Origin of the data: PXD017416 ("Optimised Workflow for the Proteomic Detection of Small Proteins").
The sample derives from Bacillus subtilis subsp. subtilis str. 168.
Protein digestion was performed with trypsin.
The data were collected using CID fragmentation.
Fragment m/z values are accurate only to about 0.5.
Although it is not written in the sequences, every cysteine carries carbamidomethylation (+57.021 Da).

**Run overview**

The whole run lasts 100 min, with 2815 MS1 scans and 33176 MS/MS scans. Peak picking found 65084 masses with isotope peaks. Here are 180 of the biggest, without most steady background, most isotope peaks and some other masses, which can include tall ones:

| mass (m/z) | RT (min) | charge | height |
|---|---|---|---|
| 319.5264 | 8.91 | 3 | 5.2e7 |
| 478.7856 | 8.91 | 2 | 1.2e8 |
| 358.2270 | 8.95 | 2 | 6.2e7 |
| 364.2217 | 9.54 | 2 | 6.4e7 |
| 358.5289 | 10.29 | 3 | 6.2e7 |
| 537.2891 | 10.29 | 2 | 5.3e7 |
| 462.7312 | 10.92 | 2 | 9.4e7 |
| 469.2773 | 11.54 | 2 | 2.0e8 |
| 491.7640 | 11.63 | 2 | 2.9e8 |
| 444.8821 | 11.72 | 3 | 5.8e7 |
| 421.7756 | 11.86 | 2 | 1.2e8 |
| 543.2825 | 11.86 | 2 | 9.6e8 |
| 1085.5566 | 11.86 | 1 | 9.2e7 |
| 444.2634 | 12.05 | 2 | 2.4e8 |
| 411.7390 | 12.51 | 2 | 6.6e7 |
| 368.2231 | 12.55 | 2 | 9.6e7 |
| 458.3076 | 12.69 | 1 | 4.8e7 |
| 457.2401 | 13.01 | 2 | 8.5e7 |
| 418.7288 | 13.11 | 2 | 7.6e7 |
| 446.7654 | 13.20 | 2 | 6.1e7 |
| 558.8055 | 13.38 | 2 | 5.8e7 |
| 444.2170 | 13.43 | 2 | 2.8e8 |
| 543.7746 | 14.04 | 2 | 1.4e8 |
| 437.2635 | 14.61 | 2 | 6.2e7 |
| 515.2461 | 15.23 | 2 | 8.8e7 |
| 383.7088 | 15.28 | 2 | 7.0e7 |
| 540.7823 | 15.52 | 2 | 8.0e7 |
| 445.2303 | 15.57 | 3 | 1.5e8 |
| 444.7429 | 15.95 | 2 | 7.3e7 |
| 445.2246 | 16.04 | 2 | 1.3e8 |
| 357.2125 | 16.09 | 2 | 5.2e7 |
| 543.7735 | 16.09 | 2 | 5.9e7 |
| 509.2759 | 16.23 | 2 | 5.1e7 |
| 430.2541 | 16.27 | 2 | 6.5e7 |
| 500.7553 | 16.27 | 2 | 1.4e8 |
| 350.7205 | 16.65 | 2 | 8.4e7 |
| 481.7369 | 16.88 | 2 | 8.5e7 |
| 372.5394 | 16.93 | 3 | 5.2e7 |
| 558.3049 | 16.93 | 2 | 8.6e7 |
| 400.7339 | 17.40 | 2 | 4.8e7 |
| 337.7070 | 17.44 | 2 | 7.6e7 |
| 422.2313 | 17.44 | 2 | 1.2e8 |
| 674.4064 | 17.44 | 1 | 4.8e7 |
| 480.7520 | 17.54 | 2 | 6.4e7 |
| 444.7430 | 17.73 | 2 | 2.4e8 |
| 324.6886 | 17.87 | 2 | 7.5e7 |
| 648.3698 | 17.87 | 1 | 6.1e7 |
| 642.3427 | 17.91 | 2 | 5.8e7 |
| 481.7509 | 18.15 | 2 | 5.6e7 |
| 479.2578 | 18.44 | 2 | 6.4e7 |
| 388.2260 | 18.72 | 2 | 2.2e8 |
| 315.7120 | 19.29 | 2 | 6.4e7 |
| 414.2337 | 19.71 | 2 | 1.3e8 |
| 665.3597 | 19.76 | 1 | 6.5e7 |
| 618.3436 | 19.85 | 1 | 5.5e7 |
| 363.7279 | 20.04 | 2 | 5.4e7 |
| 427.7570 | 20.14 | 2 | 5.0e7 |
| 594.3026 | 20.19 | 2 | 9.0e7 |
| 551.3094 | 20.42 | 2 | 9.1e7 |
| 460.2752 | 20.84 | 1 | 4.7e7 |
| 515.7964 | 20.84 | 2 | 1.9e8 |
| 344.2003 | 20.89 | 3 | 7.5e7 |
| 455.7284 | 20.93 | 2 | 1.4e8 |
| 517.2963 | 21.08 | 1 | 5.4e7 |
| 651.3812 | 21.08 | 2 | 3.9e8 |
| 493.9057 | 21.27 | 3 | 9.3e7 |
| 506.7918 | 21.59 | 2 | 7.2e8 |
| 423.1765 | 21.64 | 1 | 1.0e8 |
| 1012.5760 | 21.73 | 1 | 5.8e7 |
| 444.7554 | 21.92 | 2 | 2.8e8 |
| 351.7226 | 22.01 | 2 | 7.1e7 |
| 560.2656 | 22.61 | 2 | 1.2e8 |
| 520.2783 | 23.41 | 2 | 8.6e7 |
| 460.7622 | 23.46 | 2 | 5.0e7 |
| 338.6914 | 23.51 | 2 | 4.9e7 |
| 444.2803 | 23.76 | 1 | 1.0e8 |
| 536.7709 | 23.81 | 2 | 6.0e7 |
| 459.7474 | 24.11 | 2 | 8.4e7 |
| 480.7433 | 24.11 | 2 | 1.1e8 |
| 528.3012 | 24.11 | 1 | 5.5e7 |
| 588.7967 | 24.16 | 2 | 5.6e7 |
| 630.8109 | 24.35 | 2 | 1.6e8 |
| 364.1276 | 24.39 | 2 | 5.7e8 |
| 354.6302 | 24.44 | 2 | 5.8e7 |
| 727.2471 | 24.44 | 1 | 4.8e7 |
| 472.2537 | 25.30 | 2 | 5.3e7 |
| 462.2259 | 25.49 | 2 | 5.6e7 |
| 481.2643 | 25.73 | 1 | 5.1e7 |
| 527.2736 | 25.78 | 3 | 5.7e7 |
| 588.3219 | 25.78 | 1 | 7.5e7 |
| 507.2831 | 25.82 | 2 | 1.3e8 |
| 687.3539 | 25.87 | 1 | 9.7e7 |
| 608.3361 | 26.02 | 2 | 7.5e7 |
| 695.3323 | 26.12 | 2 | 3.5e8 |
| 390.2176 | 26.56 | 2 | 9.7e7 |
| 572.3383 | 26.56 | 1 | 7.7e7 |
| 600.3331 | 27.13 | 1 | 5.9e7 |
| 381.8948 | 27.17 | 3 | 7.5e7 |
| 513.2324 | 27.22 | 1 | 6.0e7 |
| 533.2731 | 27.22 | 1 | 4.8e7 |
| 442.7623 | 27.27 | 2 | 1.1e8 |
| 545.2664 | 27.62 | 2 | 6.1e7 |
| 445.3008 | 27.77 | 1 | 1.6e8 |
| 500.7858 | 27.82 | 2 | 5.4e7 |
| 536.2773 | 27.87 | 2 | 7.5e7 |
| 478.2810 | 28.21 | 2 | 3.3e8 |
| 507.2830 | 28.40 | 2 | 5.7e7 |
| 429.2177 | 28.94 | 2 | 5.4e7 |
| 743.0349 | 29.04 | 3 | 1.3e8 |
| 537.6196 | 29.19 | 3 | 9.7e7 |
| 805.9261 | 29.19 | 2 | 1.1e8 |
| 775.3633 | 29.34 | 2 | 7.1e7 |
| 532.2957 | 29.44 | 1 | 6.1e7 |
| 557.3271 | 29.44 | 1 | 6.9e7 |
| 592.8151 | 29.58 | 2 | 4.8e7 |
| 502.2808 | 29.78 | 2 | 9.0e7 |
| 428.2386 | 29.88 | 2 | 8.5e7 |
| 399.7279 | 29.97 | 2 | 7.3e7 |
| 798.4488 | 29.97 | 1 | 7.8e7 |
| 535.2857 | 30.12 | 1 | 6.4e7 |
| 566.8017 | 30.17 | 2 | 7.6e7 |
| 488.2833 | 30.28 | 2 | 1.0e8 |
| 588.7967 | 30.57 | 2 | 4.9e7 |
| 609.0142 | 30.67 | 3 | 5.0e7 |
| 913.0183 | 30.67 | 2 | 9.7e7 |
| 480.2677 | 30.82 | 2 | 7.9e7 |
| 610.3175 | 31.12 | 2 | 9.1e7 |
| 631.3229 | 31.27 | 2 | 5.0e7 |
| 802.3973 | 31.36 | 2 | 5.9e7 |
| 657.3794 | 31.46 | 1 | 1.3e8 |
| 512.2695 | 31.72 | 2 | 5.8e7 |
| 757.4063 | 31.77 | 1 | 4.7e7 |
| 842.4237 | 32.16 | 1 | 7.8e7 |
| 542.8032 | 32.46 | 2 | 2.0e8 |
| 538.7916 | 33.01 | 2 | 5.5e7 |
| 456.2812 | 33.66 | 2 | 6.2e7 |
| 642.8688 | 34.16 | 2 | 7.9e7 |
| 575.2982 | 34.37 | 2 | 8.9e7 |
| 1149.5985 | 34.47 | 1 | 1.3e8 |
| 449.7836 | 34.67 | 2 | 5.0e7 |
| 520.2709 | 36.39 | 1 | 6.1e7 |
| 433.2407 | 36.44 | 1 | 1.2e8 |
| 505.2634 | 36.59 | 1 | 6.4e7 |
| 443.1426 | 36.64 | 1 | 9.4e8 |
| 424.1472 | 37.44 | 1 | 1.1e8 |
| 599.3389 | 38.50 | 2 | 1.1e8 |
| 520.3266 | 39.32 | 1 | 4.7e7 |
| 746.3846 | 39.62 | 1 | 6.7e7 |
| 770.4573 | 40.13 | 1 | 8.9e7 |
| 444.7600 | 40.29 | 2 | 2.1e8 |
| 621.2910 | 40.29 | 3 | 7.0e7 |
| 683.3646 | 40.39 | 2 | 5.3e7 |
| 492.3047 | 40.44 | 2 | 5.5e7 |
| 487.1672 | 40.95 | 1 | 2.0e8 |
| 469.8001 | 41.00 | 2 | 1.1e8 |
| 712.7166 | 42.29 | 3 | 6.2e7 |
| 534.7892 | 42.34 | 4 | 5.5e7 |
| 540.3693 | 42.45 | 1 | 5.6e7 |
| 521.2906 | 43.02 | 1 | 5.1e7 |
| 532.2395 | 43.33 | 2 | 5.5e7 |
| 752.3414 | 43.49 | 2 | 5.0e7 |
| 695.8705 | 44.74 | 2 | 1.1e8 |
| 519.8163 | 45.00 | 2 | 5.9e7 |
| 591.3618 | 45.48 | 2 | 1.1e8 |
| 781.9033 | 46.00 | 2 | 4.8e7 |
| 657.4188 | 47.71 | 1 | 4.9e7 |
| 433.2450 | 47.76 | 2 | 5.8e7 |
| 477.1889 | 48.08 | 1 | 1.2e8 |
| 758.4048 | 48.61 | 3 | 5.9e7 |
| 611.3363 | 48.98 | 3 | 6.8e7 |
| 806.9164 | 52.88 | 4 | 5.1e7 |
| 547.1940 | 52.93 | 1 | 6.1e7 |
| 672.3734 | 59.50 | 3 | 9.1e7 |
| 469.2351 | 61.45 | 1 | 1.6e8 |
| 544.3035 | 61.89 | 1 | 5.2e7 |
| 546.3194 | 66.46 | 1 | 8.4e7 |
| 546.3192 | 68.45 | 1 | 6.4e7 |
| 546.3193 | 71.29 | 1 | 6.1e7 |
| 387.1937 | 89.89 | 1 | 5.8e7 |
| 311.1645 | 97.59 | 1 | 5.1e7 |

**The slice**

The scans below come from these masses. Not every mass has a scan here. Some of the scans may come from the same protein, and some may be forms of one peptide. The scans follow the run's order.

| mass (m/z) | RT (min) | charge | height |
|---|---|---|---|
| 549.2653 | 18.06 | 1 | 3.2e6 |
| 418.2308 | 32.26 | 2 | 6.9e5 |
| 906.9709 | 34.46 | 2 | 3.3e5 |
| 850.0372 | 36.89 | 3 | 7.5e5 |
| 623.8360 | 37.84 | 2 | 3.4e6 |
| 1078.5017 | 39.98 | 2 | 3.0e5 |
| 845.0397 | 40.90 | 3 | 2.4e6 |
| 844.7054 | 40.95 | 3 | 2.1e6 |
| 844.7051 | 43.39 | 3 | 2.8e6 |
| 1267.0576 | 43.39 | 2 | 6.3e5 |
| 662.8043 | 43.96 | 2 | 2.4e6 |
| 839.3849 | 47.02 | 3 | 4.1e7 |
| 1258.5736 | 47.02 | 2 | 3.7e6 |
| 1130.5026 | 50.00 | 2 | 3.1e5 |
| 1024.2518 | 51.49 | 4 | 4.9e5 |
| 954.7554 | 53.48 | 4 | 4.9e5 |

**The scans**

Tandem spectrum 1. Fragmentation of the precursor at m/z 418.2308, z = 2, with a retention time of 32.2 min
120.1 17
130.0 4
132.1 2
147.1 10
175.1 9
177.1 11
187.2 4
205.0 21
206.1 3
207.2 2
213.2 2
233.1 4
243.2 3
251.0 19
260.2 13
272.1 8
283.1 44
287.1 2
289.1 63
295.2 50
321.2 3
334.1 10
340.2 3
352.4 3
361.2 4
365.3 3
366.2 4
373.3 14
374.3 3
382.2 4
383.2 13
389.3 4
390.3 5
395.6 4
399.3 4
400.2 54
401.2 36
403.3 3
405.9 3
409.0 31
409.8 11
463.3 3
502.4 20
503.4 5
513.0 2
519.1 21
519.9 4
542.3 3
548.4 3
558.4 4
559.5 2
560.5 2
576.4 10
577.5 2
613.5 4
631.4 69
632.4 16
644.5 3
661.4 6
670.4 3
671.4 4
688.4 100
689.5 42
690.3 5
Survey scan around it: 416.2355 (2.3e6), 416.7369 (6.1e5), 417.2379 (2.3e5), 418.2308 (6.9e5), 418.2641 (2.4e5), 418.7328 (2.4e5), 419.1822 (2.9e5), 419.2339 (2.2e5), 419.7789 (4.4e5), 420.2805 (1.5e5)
Identified fragments: 147.1: y1 +K | 260.2: y2 +I | 373.3: y3 +L | 502.4: y4 +E | 631.4: y5 +E | 688.4: y6 +G | 205.0: b2 +FG | 334.1: b3 +E | 463.3: b4 +E | 576.4: b5 +L | 243.2: y2-NH3 | 670.4: y6-H2O | 187.2: b2-H2O | 177.1: a2 | 548.4: a5 | 661.4: a6 | 409.0: precursor-H2O²⁺ | 374.3: y3 isotope | 503.4: y4 isotope | 577.5: b5 isotope | 632.4: y5 isotope
Candidates, best first:
- FGEELIK (secure)

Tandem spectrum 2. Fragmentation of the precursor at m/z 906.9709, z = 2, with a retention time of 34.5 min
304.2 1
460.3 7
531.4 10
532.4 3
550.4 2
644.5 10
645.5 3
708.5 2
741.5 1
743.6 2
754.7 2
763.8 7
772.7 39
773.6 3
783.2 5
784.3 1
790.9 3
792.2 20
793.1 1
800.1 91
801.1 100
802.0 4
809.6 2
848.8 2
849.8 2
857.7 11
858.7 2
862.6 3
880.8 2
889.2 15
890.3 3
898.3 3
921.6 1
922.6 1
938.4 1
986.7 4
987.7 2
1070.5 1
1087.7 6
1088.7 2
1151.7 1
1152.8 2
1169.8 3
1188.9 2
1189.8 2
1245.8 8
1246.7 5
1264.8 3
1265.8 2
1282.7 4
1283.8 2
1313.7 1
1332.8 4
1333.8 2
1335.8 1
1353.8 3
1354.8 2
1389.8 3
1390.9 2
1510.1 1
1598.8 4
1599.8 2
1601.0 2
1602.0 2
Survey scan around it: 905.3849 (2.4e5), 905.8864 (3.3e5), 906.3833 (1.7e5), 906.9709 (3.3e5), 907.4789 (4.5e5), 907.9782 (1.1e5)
Identified fragments: 460.3: y4 | 531.4: y5 +A | 644.5: y6 +I | 743.6: y7 +V | 986.7: y9 +EN | 1087.7: y10 +T | 1188.9: y11 +T | 1245.8: y12 +G | 1332.8: y13 +S | 1389.8: y14 +G | 772.7: y16²⁺ +PG | 801.1: y17²⁺ +G | 1169.8: b13 | 1282.7: b14 +I | 1353.8: b15 +A | 792.2: y17-H2O²⁺ | 708.5: b9-H2O | 1151.7: b13-H2O | 1264.8: b14-H2O | 1335.8: b15-H2O | 857.7: y8 or y18²⁺ | 898.3: precursor-H2O²⁺ | 532.4: y5 isotope | 645.5: y6 isotope | 987.7: y9 isotope | 1088.7: y10 isotope | 1246.7: y12 isotope | 1283.8: b14 isotope | 1333.8: y13 isotope | 1354.8: b15 isotope | 1390.9: y14 isotope
Candidates, best first:
- VLGPGGSGTTENVIAGVER (secure)

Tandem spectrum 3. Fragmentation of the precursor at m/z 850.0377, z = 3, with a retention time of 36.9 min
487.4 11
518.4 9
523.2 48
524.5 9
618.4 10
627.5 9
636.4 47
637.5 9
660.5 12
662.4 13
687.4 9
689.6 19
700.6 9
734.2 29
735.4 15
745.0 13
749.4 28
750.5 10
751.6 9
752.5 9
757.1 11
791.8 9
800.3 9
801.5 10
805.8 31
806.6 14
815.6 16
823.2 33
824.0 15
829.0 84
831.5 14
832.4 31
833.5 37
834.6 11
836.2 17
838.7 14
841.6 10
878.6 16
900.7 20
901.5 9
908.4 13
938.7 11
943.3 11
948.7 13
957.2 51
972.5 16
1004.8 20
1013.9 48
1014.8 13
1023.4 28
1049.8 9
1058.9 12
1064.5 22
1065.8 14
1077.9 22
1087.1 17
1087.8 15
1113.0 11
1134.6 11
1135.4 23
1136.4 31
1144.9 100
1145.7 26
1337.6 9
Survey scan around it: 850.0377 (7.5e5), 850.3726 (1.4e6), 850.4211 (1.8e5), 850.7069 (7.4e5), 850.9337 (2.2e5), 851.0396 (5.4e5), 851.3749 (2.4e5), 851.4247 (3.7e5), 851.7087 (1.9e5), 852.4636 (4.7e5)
Identified fragments: 523.2: y4 | 636.4: y5 +I | 749.4: y6 +L | 878.6: y7 +E | 1064.5: y9 +GE | 972.5: y16²⁺ | 1087.1: y19²⁺ +GAT | 1144.9: y20²⁺ +D | 833.5: b8 | 1337.6: b12 | 836.2: b15²⁺ +FGE | 900.7: b16²⁺ +E | 957.2: b17²⁺ +L | 1013.9: b18²⁺ +I | 1134.6: b20²⁺ +KN | 805.8: b21³⁺ +M(ox) | 660.5: b12-H2O²⁺ | 637.5: y5 isotope | 750.5: y6 isotope | 834.6: b8 isotope
Candidates, best first:
- LM(ox)DGATEVKCSEFGEELIKNM(ox)D (secure)

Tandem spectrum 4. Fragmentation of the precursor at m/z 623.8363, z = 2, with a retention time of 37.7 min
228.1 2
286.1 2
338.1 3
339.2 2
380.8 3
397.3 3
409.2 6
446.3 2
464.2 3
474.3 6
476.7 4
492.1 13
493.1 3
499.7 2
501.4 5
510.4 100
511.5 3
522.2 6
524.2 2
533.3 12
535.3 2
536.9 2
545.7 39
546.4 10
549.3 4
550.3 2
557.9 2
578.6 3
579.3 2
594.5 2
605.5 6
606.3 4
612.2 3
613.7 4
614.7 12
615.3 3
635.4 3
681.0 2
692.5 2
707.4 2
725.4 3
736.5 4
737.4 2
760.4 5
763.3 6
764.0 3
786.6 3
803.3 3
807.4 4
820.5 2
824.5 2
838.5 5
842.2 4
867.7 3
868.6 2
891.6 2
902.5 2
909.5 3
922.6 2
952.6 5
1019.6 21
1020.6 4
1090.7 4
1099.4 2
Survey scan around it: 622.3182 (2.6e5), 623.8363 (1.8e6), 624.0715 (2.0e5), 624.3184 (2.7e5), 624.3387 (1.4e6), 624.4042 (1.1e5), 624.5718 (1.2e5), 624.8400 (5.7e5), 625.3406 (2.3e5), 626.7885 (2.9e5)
Identified fragments: 338.1: y2 +YR | 409.2: y3 +A | 522.2: y4 +L | 635.4: y5 +L | 736.5: y6 +T | 807.4: y7 +A | 922.6: y8 +D | 1019.6: y9 +P | 510.4: y9²⁺ | 1090.7: y10 +A | 545.7: y10²⁺ | 612.2: b7 | 725.4: b8 +L | 838.5: b9 +L | 909.5: b10 +A | 614.7: precursor-H2O²⁺ | 737.4: y6 isotope | 1020.6: y9 isotope
Candidates, best first:
- GVAPDATLLAYR (secure)

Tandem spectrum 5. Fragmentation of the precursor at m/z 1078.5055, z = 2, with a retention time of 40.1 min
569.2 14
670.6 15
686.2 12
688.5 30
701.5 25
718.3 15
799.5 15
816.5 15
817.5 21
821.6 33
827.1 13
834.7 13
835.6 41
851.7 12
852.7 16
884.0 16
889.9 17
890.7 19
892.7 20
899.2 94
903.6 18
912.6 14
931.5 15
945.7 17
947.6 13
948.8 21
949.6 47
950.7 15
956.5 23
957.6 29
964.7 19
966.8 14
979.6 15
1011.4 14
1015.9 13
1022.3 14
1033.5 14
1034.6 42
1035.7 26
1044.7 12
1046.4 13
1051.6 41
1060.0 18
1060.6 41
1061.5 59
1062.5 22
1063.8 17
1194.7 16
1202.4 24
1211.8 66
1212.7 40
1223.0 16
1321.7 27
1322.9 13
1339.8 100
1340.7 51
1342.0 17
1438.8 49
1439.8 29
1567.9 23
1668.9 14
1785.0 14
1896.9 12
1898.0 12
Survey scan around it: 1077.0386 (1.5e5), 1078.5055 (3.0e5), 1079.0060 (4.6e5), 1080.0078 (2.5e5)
Identified fragments: 688.5: y6 | 835.6: y7 +F | 964.7: y8 +E | 1051.6: y9 +S | 1211.8: y10 +C | 1339.8: y11 +K | 670.6: y11²⁺ | 1438.8: y12 +V | 1567.9: y13 +E | 1668.9: y14 +T | 899.2: y16²⁺ +GA | 956.5: y17²⁺ +D | 1022.3: y18²⁺ +M | 718.3: b7 | 817.5: b8 +V | 945.7: b9 +K | 1321.7: b12 +CSE | 892.7: b16²⁺ | 1896.9: b17 +L | 1034.6: y9-NH3 | 1194.7: y10-NH3 | 799.5: b8-H2O | 947.6: y8-NH3 or y17-H2O²⁺ | 1035.7: y9-NH3 isotope | 1212.7: y10 isotope | 1322.9: b12 isotope | 1340.7: y11 isotope | 1439.8: y12 isotope | 1898.0: b17 isotope
Candidates, best first:
- LMDGATEVKCSEFGEELIK (secure)

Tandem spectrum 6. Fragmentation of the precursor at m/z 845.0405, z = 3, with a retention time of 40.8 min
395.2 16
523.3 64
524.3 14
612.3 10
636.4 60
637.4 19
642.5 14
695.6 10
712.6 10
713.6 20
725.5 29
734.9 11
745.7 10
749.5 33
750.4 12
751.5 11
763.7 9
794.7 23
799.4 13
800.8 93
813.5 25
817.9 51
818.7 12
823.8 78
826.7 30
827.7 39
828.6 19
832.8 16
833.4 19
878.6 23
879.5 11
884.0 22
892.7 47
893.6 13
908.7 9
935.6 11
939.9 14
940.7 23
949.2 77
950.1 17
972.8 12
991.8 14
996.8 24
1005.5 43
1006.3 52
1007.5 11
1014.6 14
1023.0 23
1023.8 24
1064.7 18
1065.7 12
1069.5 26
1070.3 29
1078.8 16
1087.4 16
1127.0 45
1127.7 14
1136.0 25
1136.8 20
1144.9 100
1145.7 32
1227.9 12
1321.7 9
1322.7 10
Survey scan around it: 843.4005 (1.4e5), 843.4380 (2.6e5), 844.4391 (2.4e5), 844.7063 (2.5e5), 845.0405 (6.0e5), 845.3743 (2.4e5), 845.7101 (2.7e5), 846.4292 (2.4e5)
Compared with scan 3, the neutral mass is about 14.99 Da lighter. Shared peaks include that scan's y20²⁺. Moved by the same mass, divided by the ion's charge: that scan's b16²⁺ to 892.7, b20²⁺ to 1127.0, b21³⁺ to 800.8.
Identified fragments: 908.7: y15²⁺ | 1023.8: y17²⁺ +TE | 1144.9: y20²⁺ +DGA | 1321.7: b12 | 734.9: b13²⁺ +F | 827.7: b15²⁺ +GE | 892.7: b16²⁺ +E | 949.2: b17²⁺ +L | 1005.5: b18²⁺ +I | 1069.5: b19²⁺ +K | 1127.0: b20²⁺ +N(deam) | 800.8: b21³⁺ +M(ox) | 799.4: b8-H2O | 939.9: b17-H2O²⁺ | 763.7: b14²⁺ or y20³⁺ | 1087.4: y19²⁺ or b10-H2O
Candidates, best first:
- LMDGATEVKCSEFGEELIKN(deam)M(ox)D (favoured)
- LMDGATEVKCSEFGEELIKNM(ox)D selected as M+1 (outside chance)

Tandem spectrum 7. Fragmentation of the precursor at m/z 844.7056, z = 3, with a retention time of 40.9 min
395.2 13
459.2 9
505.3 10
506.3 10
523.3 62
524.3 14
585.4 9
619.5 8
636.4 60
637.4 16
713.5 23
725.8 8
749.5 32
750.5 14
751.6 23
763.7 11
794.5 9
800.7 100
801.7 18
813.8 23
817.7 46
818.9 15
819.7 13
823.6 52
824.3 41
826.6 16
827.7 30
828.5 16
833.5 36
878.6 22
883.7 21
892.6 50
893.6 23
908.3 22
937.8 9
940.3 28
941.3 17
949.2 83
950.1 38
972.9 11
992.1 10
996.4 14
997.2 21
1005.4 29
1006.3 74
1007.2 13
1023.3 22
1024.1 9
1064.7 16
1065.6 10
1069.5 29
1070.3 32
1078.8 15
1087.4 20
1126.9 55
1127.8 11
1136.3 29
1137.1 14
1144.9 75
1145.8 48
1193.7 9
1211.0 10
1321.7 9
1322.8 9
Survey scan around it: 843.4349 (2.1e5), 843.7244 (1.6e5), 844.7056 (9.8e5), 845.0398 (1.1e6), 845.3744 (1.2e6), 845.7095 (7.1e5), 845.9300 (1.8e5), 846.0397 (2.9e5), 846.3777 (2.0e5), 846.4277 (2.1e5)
Compared with scan 3, this peptide measures about 16.00 Da lighter. The peaks in common include that scan's y4, y5, y6, y7, y9, y16²⁺ and y20²⁺. Shifted by that mass, divided by the ion's charge: that scan's b12 to 1321.7, b16²⁺ to 892.6, b17²⁺ to 949.2, b18²⁺ to 1005.4, b20²⁺ to 1126.9.
Identified fragments: 395.2: y3 +NM(ox)D | 523.3: y4 +K | 636.4: y5 +I | 749.5: y6 +L | 878.6: y7 +E | 1064.7: y9 +GE | 794.5: y13²⁺ | 908.3: y15²⁺ +VK | 972.9: y16²⁺ +E | 1023.3: y17²⁺ +T | 1144.9: y20²⁺ +DGA | 1321.7: b12 | 892.6: b16²⁺ | 949.2: b17²⁺ +L | 1005.4: b18²⁺ +I | 1069.5: b19²⁺ +K | 1126.9: b20²⁺ +N | 800.7: b21³⁺ +M(ox) | 505.3: y4-H2O | 883.7: b16-H2O²⁺ | 763.7: b14²⁺ or y20³⁺ | 1087.4: y19²⁺ or b10-H2O | 524.3: y4 isotope | 637.4: y5 isotope | 750.5: y6 isotope | 1065.6: y9 isotope
Candidates, best first:
- LMDGATEVKCSEFGEELIKNM(ox)D (secure)

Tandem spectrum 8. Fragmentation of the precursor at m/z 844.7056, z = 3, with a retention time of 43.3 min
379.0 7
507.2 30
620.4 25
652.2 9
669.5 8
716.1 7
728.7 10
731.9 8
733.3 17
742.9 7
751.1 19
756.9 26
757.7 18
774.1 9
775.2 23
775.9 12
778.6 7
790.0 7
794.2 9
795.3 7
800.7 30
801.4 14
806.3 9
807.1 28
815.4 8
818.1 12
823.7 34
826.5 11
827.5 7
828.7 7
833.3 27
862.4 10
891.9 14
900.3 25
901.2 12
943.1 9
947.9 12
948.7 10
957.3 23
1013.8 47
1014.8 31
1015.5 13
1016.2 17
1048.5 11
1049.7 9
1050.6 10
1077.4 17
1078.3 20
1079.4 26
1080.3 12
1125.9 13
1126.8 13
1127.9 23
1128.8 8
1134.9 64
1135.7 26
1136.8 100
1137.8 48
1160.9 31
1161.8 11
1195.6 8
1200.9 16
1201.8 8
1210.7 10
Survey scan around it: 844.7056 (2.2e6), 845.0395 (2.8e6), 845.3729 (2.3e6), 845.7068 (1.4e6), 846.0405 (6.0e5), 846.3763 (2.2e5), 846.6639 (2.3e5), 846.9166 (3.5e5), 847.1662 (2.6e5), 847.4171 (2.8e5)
Relative to scan 3, this peptide measures about 16.00 Da lighter. The peaks in common include scan 3's b8, b17²⁺, b18²⁺ and b20²⁺. Shifted by that mass: scan 3's y4 to 507.2, y5 to 620.4, y6 to 733.3, y7 to 862.4, y9 to 1048.5.
Identified fragments: 379.0: y3 +NMD | 507.2: y4 +K | 620.4: y5 +I | 733.3: y6 +L | 862.4: y7 +E | 1048.5: y9 +GE | 1195.6: y10 +F | 1050.6: y18²⁺ | 1079.4: y19²⁺ +G | 1136.8: y20²⁺ +D | 833.3: b8 | 669.5: b12²⁺ | 742.9: b13²⁺ +F | 957.3: b17²⁺ | 1013.8: b18²⁺ +I | 1077.4: b19²⁺ +K | 1134.9: b20²⁺ +N | 756.9: b20³⁺ | 815.4: b8-H2O | 900.3: b16²⁺ or y15²⁺
Candidates, best first:
- LM(ox)DGATEVKCSEFGEELIKNMD (probable)

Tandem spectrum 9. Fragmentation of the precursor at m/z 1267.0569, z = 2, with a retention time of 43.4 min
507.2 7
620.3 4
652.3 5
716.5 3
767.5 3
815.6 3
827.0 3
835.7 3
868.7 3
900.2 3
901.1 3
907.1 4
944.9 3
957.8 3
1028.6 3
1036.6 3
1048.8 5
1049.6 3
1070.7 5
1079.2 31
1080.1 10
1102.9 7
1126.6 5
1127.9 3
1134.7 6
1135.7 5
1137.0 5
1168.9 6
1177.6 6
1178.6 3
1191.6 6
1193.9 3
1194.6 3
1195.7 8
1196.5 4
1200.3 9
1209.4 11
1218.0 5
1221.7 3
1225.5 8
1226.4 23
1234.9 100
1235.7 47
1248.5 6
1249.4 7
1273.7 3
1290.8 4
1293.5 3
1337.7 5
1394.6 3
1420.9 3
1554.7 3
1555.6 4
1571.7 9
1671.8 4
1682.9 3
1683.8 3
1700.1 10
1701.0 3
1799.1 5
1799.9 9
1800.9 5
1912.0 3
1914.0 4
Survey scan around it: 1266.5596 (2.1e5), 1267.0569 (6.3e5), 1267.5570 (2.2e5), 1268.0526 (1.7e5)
Identified fragments: 507.2: y4 | 620.3: y5 +I | 1048.8: y9 | 1195.7: y10 +F | 1571.7: y13 +CSE | 1700.1: y14 +K | 1799.1: y15 +V | 900.2: y15²⁺ | 1079.2: y19²⁺ | 1337.7: b12 | 1799.9: b16 | 1200.3: b21²⁺ | 1177.6: y10-H2O | 1554.7: y13-NH3 | 1682.9: y14-NH3 | 815.6: b8-H2O | 1191.6: b11-NH3 | 1049.6: y9 isotope | 1178.6: y10-H2O isotope | 1196.5: y10 isotope | 1555.6: y13-NH3 isotope | 1683.8: y14-NH3 isotope | 1701.0: y14 isotope | 1800.9: b16 isotope
Candidates, best first:
- LM(ox)DGATEVKCSEFGEELIKNMD selected as M+1 (probable)

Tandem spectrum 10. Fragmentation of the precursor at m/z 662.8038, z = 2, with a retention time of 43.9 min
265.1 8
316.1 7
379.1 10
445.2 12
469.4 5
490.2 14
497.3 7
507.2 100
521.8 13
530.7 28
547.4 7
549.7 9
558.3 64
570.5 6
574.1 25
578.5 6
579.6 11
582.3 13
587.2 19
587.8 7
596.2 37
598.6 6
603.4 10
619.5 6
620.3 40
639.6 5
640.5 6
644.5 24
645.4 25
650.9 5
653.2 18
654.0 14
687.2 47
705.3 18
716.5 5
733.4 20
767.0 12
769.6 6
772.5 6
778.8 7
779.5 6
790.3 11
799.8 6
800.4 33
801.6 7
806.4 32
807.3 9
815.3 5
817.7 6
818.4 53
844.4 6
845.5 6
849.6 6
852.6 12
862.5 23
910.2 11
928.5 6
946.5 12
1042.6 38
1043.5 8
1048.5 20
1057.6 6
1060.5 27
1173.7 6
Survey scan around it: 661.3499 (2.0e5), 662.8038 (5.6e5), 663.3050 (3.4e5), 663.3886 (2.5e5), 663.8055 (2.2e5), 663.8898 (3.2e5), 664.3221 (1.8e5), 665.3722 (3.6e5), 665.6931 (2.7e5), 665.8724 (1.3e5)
Compared with scan 8, the neutral mass is about 1207.50 Da lighter. Recurring here: that scan's y3, y4, y5, y6, y7 and y9.
Identified fragments: 265.1: y2 +MD | 379.1: y3 +N | 507.2: y4 +K | 620.3: y5 +I | 733.4: y6 +L | 862.5: y7 +E | 1048.5: y9 +GE | 705.3: b6 | 818.4: b7 +I | 946.5: b8 +K | 1060.5: b9 +N | 490.2: y4-NH3 | 844.4: y7-H2O | 316.1: b3-H2O | 445.2: b4-H2O | 687.2: b6-H2O | 800.4: b7-H2O | 928.5: b8-H2O | 1042.6: b9-H2O | 1173.7: b10-H2O | 801.6: b7-H2O isotope
Candidates, best first:
- EFGEELIKNMD (secure)

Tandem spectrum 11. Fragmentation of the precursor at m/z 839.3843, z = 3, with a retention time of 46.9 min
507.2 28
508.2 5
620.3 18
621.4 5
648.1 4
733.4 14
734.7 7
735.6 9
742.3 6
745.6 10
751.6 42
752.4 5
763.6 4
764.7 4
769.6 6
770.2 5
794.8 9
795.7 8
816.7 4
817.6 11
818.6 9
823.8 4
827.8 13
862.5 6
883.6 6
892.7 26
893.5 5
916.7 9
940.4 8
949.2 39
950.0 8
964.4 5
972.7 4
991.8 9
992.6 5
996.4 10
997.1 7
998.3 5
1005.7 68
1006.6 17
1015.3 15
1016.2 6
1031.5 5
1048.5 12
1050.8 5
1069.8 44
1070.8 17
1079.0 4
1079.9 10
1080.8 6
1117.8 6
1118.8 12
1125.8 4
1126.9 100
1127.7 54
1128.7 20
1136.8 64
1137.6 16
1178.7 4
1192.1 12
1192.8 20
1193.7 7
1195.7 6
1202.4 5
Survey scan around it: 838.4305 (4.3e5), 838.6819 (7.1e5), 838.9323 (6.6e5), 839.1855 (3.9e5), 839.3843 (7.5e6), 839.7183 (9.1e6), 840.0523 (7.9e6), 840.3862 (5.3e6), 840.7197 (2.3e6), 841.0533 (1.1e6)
Relative to scan 7, this peptide measures about 15.96 Da lighter. Shared peaks include that scan's b16²⁺, b17²⁺, b18²⁺, b19²⁺ and b20²⁺. Moved by the same mass: scan 7's y4 to 507.2, y5 to 620.3, y6 to 733.4, y7 to 862.5, y9 to 1048.5.
Identified fragments: 507.2: y4 | 620.3: y5 +I | 733.4: y6 +L | 862.5: y7 +E | 1048.5: y9 +GE | 1195.7: y10 +F | 964.4: y16²⁺ | 1015.3: y17²⁺ +T | 1050.8: y18²⁺ +A | 1079.0: y19²⁺ +G | 1136.8: y20²⁺ +D | 763.6: b14²⁺ | 827.8: b15²⁺ +E | 892.7: b16²⁺ +E | 949.2: b17²⁺ +L | 1005.7: b18²⁺ +I | 1069.8: b19²⁺ +K | 1126.9: b20²⁺ +N | 751.6: b20³⁺ | 1192.1: b21²⁺ +M | 1031.5: y9-NH3 | 508.2: y4 isotope | 621.4: y5 isotope
Candidates, best first:
- LMDGATEVKCSEFGEELIKNMD (secure)

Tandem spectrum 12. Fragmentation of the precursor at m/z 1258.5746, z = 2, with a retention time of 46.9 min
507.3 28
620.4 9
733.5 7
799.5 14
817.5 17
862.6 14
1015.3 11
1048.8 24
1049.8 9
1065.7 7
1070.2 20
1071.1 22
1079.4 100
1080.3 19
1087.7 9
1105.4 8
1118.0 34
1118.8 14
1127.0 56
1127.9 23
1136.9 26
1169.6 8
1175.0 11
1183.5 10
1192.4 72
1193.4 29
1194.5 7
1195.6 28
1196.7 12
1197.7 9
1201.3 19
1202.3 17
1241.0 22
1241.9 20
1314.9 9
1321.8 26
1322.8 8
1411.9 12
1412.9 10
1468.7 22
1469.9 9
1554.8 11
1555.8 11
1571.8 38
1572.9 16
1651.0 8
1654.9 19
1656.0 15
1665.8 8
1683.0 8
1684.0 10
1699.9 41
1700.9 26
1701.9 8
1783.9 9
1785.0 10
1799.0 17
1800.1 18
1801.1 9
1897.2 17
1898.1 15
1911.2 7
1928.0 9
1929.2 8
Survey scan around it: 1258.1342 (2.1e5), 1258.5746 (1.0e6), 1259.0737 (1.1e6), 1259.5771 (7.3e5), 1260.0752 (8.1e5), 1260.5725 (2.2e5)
The same neutral mass as scan 11, in a different charge state and at about the same time. Shared peaks include that scan's y5, y6, y7, y9, y10, y17²⁺, y19²⁺ and y20²⁺.
Identified fragments: 507.3: y4 | 620.4: y5 +I | 733.5: y6 +L | 862.6: y7 +E | 1048.8: y9 +GE | 1195.6: y10 +F | 1411.9: y12 +SE | 1571.8: y13 +C | 1699.9: y14 +K | 1799.0: y15 +V | 1928.0: y16 +E | 1015.3: y17²⁺ +T | 1079.4: y19²⁺ +GA | 1136.9: y20²⁺ +D | 817.5: b8 | 1105.4: b10 +KC | 1321.8: b12 +SE | 1468.7: b13 +F | 1654.9: b15 +GE | 1783.9: b16 +E | 1897.2: b17 +L | 1127.0: b20²⁺ +IKN | 1554.8: y13-NH3 | 1683.0: y14-NH3 | 799.5: b8-H2O | 1087.7: b10-H2O | 1192.4: b21²⁺ or b11 | 1049.8: y9 isotope | 1196.7: y10 isotope | 1322.8: b12 isotope | 1412.9: y12 isotope | 1469.9: b13 isotope | 1555.8: y13-NH3 isotope | 1572.9: y13 isotope | 1656.0: b15 isotope | 1700.9: y14 isotope | 1785.0: b16 isotope | 1800.1: y15 isotope | 1898.1: b17 isotope
Candidates, best first:
- LMDGATEVKCSEFGEELIKNMD (secure)

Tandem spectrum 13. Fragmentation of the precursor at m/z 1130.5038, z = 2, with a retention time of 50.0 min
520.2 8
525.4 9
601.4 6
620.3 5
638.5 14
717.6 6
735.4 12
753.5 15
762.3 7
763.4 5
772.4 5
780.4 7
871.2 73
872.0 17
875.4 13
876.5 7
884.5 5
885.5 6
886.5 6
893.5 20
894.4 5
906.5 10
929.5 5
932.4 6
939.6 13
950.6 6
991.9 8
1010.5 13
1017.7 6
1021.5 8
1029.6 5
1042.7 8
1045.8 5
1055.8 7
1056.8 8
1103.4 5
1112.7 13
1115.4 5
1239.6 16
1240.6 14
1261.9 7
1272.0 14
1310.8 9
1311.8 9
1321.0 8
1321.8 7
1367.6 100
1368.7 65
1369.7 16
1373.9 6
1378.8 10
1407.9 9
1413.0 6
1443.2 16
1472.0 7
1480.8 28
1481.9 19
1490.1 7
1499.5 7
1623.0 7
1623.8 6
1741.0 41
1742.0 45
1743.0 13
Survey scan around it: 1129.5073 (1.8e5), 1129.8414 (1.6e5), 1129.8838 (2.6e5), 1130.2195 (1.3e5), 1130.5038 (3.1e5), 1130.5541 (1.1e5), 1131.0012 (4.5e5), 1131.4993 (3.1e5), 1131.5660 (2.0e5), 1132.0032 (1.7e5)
Identified fragments: 525.4: y5 | 638.5: y6 +L | 753.5: y7 +D | 939.6: y8 +W | 1010.5: y9 +A | 1239.6: y11 +ND | 1310.8: y12 +A | 1367.6: y13 +G | 1480.8: y14 +I | 1741.0: y16 +PY | 871.2: y16²⁺ | 906.5: y17²⁺ +A | 520.2: b5 | 780.4: b7 +PY | 893.5: b8 +I | 950.6: b9 +G | 1021.5: b10 +A | 1623.0: b15 | 735.4: y7-H2O | 762.3: b7-H2O | 875.4: b8-H2O | 932.4: b9-H2O | 876.5: b8-H2O isotope | 894.4: b8 isotope | 1240.6: y11 isotope | 1311.8: y12 isotope | 1368.7: y13 isotope | 1481.9: y14 isotope | 1623.8: b15 isotope | 1742.0: y16 isotope
Candidates, best first:
- MDDSAPYIGANDAWDLGYTGK (secure)

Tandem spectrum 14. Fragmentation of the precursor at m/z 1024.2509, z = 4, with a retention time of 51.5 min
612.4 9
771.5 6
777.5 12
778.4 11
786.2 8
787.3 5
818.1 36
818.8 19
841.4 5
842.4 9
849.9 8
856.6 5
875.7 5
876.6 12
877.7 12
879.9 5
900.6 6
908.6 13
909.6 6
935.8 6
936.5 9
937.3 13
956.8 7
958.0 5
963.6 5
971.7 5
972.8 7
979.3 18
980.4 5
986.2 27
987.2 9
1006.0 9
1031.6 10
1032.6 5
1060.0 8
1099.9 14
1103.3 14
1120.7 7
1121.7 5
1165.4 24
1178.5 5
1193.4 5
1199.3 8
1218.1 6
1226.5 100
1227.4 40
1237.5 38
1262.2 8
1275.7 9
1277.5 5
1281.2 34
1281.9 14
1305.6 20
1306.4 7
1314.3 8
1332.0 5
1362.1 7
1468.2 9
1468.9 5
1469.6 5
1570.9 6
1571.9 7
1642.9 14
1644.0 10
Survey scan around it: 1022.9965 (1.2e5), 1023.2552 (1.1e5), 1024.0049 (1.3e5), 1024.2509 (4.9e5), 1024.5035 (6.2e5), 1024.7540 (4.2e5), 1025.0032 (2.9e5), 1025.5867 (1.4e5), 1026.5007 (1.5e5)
Identified fragments: 771.5: y7 | 908.6: y8 +H | 1120.7: y10 +PD | 1570.9: y14 | 936.5: y17²⁺ +STI | 986.2: y18²⁺ +V | 1099.9: y20²⁺ +N(deam)I | 1178.5: y22²⁺ +GV | 1226.5: y23²⁺ +P | 818.1: y23³⁺ | 1262.2: y24²⁺ +A | 1305.6: y25²⁺ +S | 1468.2: y28²⁺ +PDI | 979.3: y28³⁺ | 1165.4: y32³⁺ | 1237.5: y34³⁺ +DT | 1281.2: y35³⁺ +M | 1031.6: b9 | 1571.9: b14 | 1642.9: b15 +A | 1006.0: b19²⁺ | 900.6: b8-H2O | 909.6: y8 isotope | 1032.6: b9 isotope | 1121.7: y10 isotope | 1644.0: b15 isotope
Candidates, best first:
- GPVMDTWMIKPDISAPGVN(deam)IVSTIPTHDPDHPYGYGSK (probable)

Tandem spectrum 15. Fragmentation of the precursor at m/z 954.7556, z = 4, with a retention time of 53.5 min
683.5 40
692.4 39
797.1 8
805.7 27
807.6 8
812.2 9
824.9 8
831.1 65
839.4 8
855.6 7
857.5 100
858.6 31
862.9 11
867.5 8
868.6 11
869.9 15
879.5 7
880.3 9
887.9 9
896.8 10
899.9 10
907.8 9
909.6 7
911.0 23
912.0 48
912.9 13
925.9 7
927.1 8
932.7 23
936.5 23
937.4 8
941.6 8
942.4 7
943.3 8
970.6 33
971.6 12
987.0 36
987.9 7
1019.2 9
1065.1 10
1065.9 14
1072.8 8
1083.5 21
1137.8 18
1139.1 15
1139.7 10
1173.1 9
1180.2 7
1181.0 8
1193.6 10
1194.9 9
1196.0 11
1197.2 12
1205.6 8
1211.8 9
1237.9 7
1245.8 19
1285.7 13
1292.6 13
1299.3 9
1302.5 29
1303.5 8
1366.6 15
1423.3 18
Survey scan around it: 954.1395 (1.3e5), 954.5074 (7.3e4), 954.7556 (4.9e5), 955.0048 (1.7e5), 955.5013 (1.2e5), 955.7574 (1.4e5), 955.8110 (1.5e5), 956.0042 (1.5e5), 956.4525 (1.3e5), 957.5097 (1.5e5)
Identified fragments: -
Candidates, best first: unknown

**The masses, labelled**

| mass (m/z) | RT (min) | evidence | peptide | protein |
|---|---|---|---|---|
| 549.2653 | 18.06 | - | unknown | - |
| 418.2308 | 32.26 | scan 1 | FGEELIK | icd |
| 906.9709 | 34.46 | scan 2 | VLGPGGSGTTENVIAGVER | vpr |
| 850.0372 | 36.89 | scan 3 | LM(ox)DGATEVKCSEFGEELIKNM(ox)D | icd |
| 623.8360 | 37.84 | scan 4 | GVAPDATLLAYR | vpr |
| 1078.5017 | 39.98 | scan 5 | LMDGATEVKCSEFGEELIK | icd |
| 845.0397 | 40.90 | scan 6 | LMDGATEVKCSEFGEELIKN(deam)M(ox)D (uncertain) | icd, if the peptide is right |
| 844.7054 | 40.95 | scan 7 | LMDGATEVKCSEFGEELIKNM(ox)D | icd |
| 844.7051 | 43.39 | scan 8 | LM(ox)DGATEVKCSEFGEELIKNMD | icd |
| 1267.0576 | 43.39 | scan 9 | LM(ox)DGATEVKCSEFGEELIKNMD selected as M+1 | icd |
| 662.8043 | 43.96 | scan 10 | EFGEELIKNMD | icd |
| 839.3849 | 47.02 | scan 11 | LMDGATEVKCSEFGEELIKNMD | icd |
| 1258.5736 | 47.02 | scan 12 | LMDGATEVKCSEFGEELIKNMD | icd |
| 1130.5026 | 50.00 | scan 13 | MDDSAPYIGANDAWDLGYTGK | vpr |
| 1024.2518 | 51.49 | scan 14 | GPVMDTWMIKPDISAPGVN(deam)IVSTIPTHDPDHPYGYGSK | vpr |
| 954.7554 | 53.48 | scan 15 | unknown | - |

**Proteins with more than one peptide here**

- Scans 1, 3, 5, 7, 8, 9, 10, 11 and 12: 4 peptides of Isocitrate dehydrogenase [NADP] (icd, P39126). These scans cover residues 402-423 of its 423 residues. Scan 6 may belong here too.
- Scans 2, 4, 13 and 14: 4 peptides of Minor extracellular protease Vpr (vpr, P29141). These scans cover residues 161-181, 249-279 and 493-530 of its 806 residues.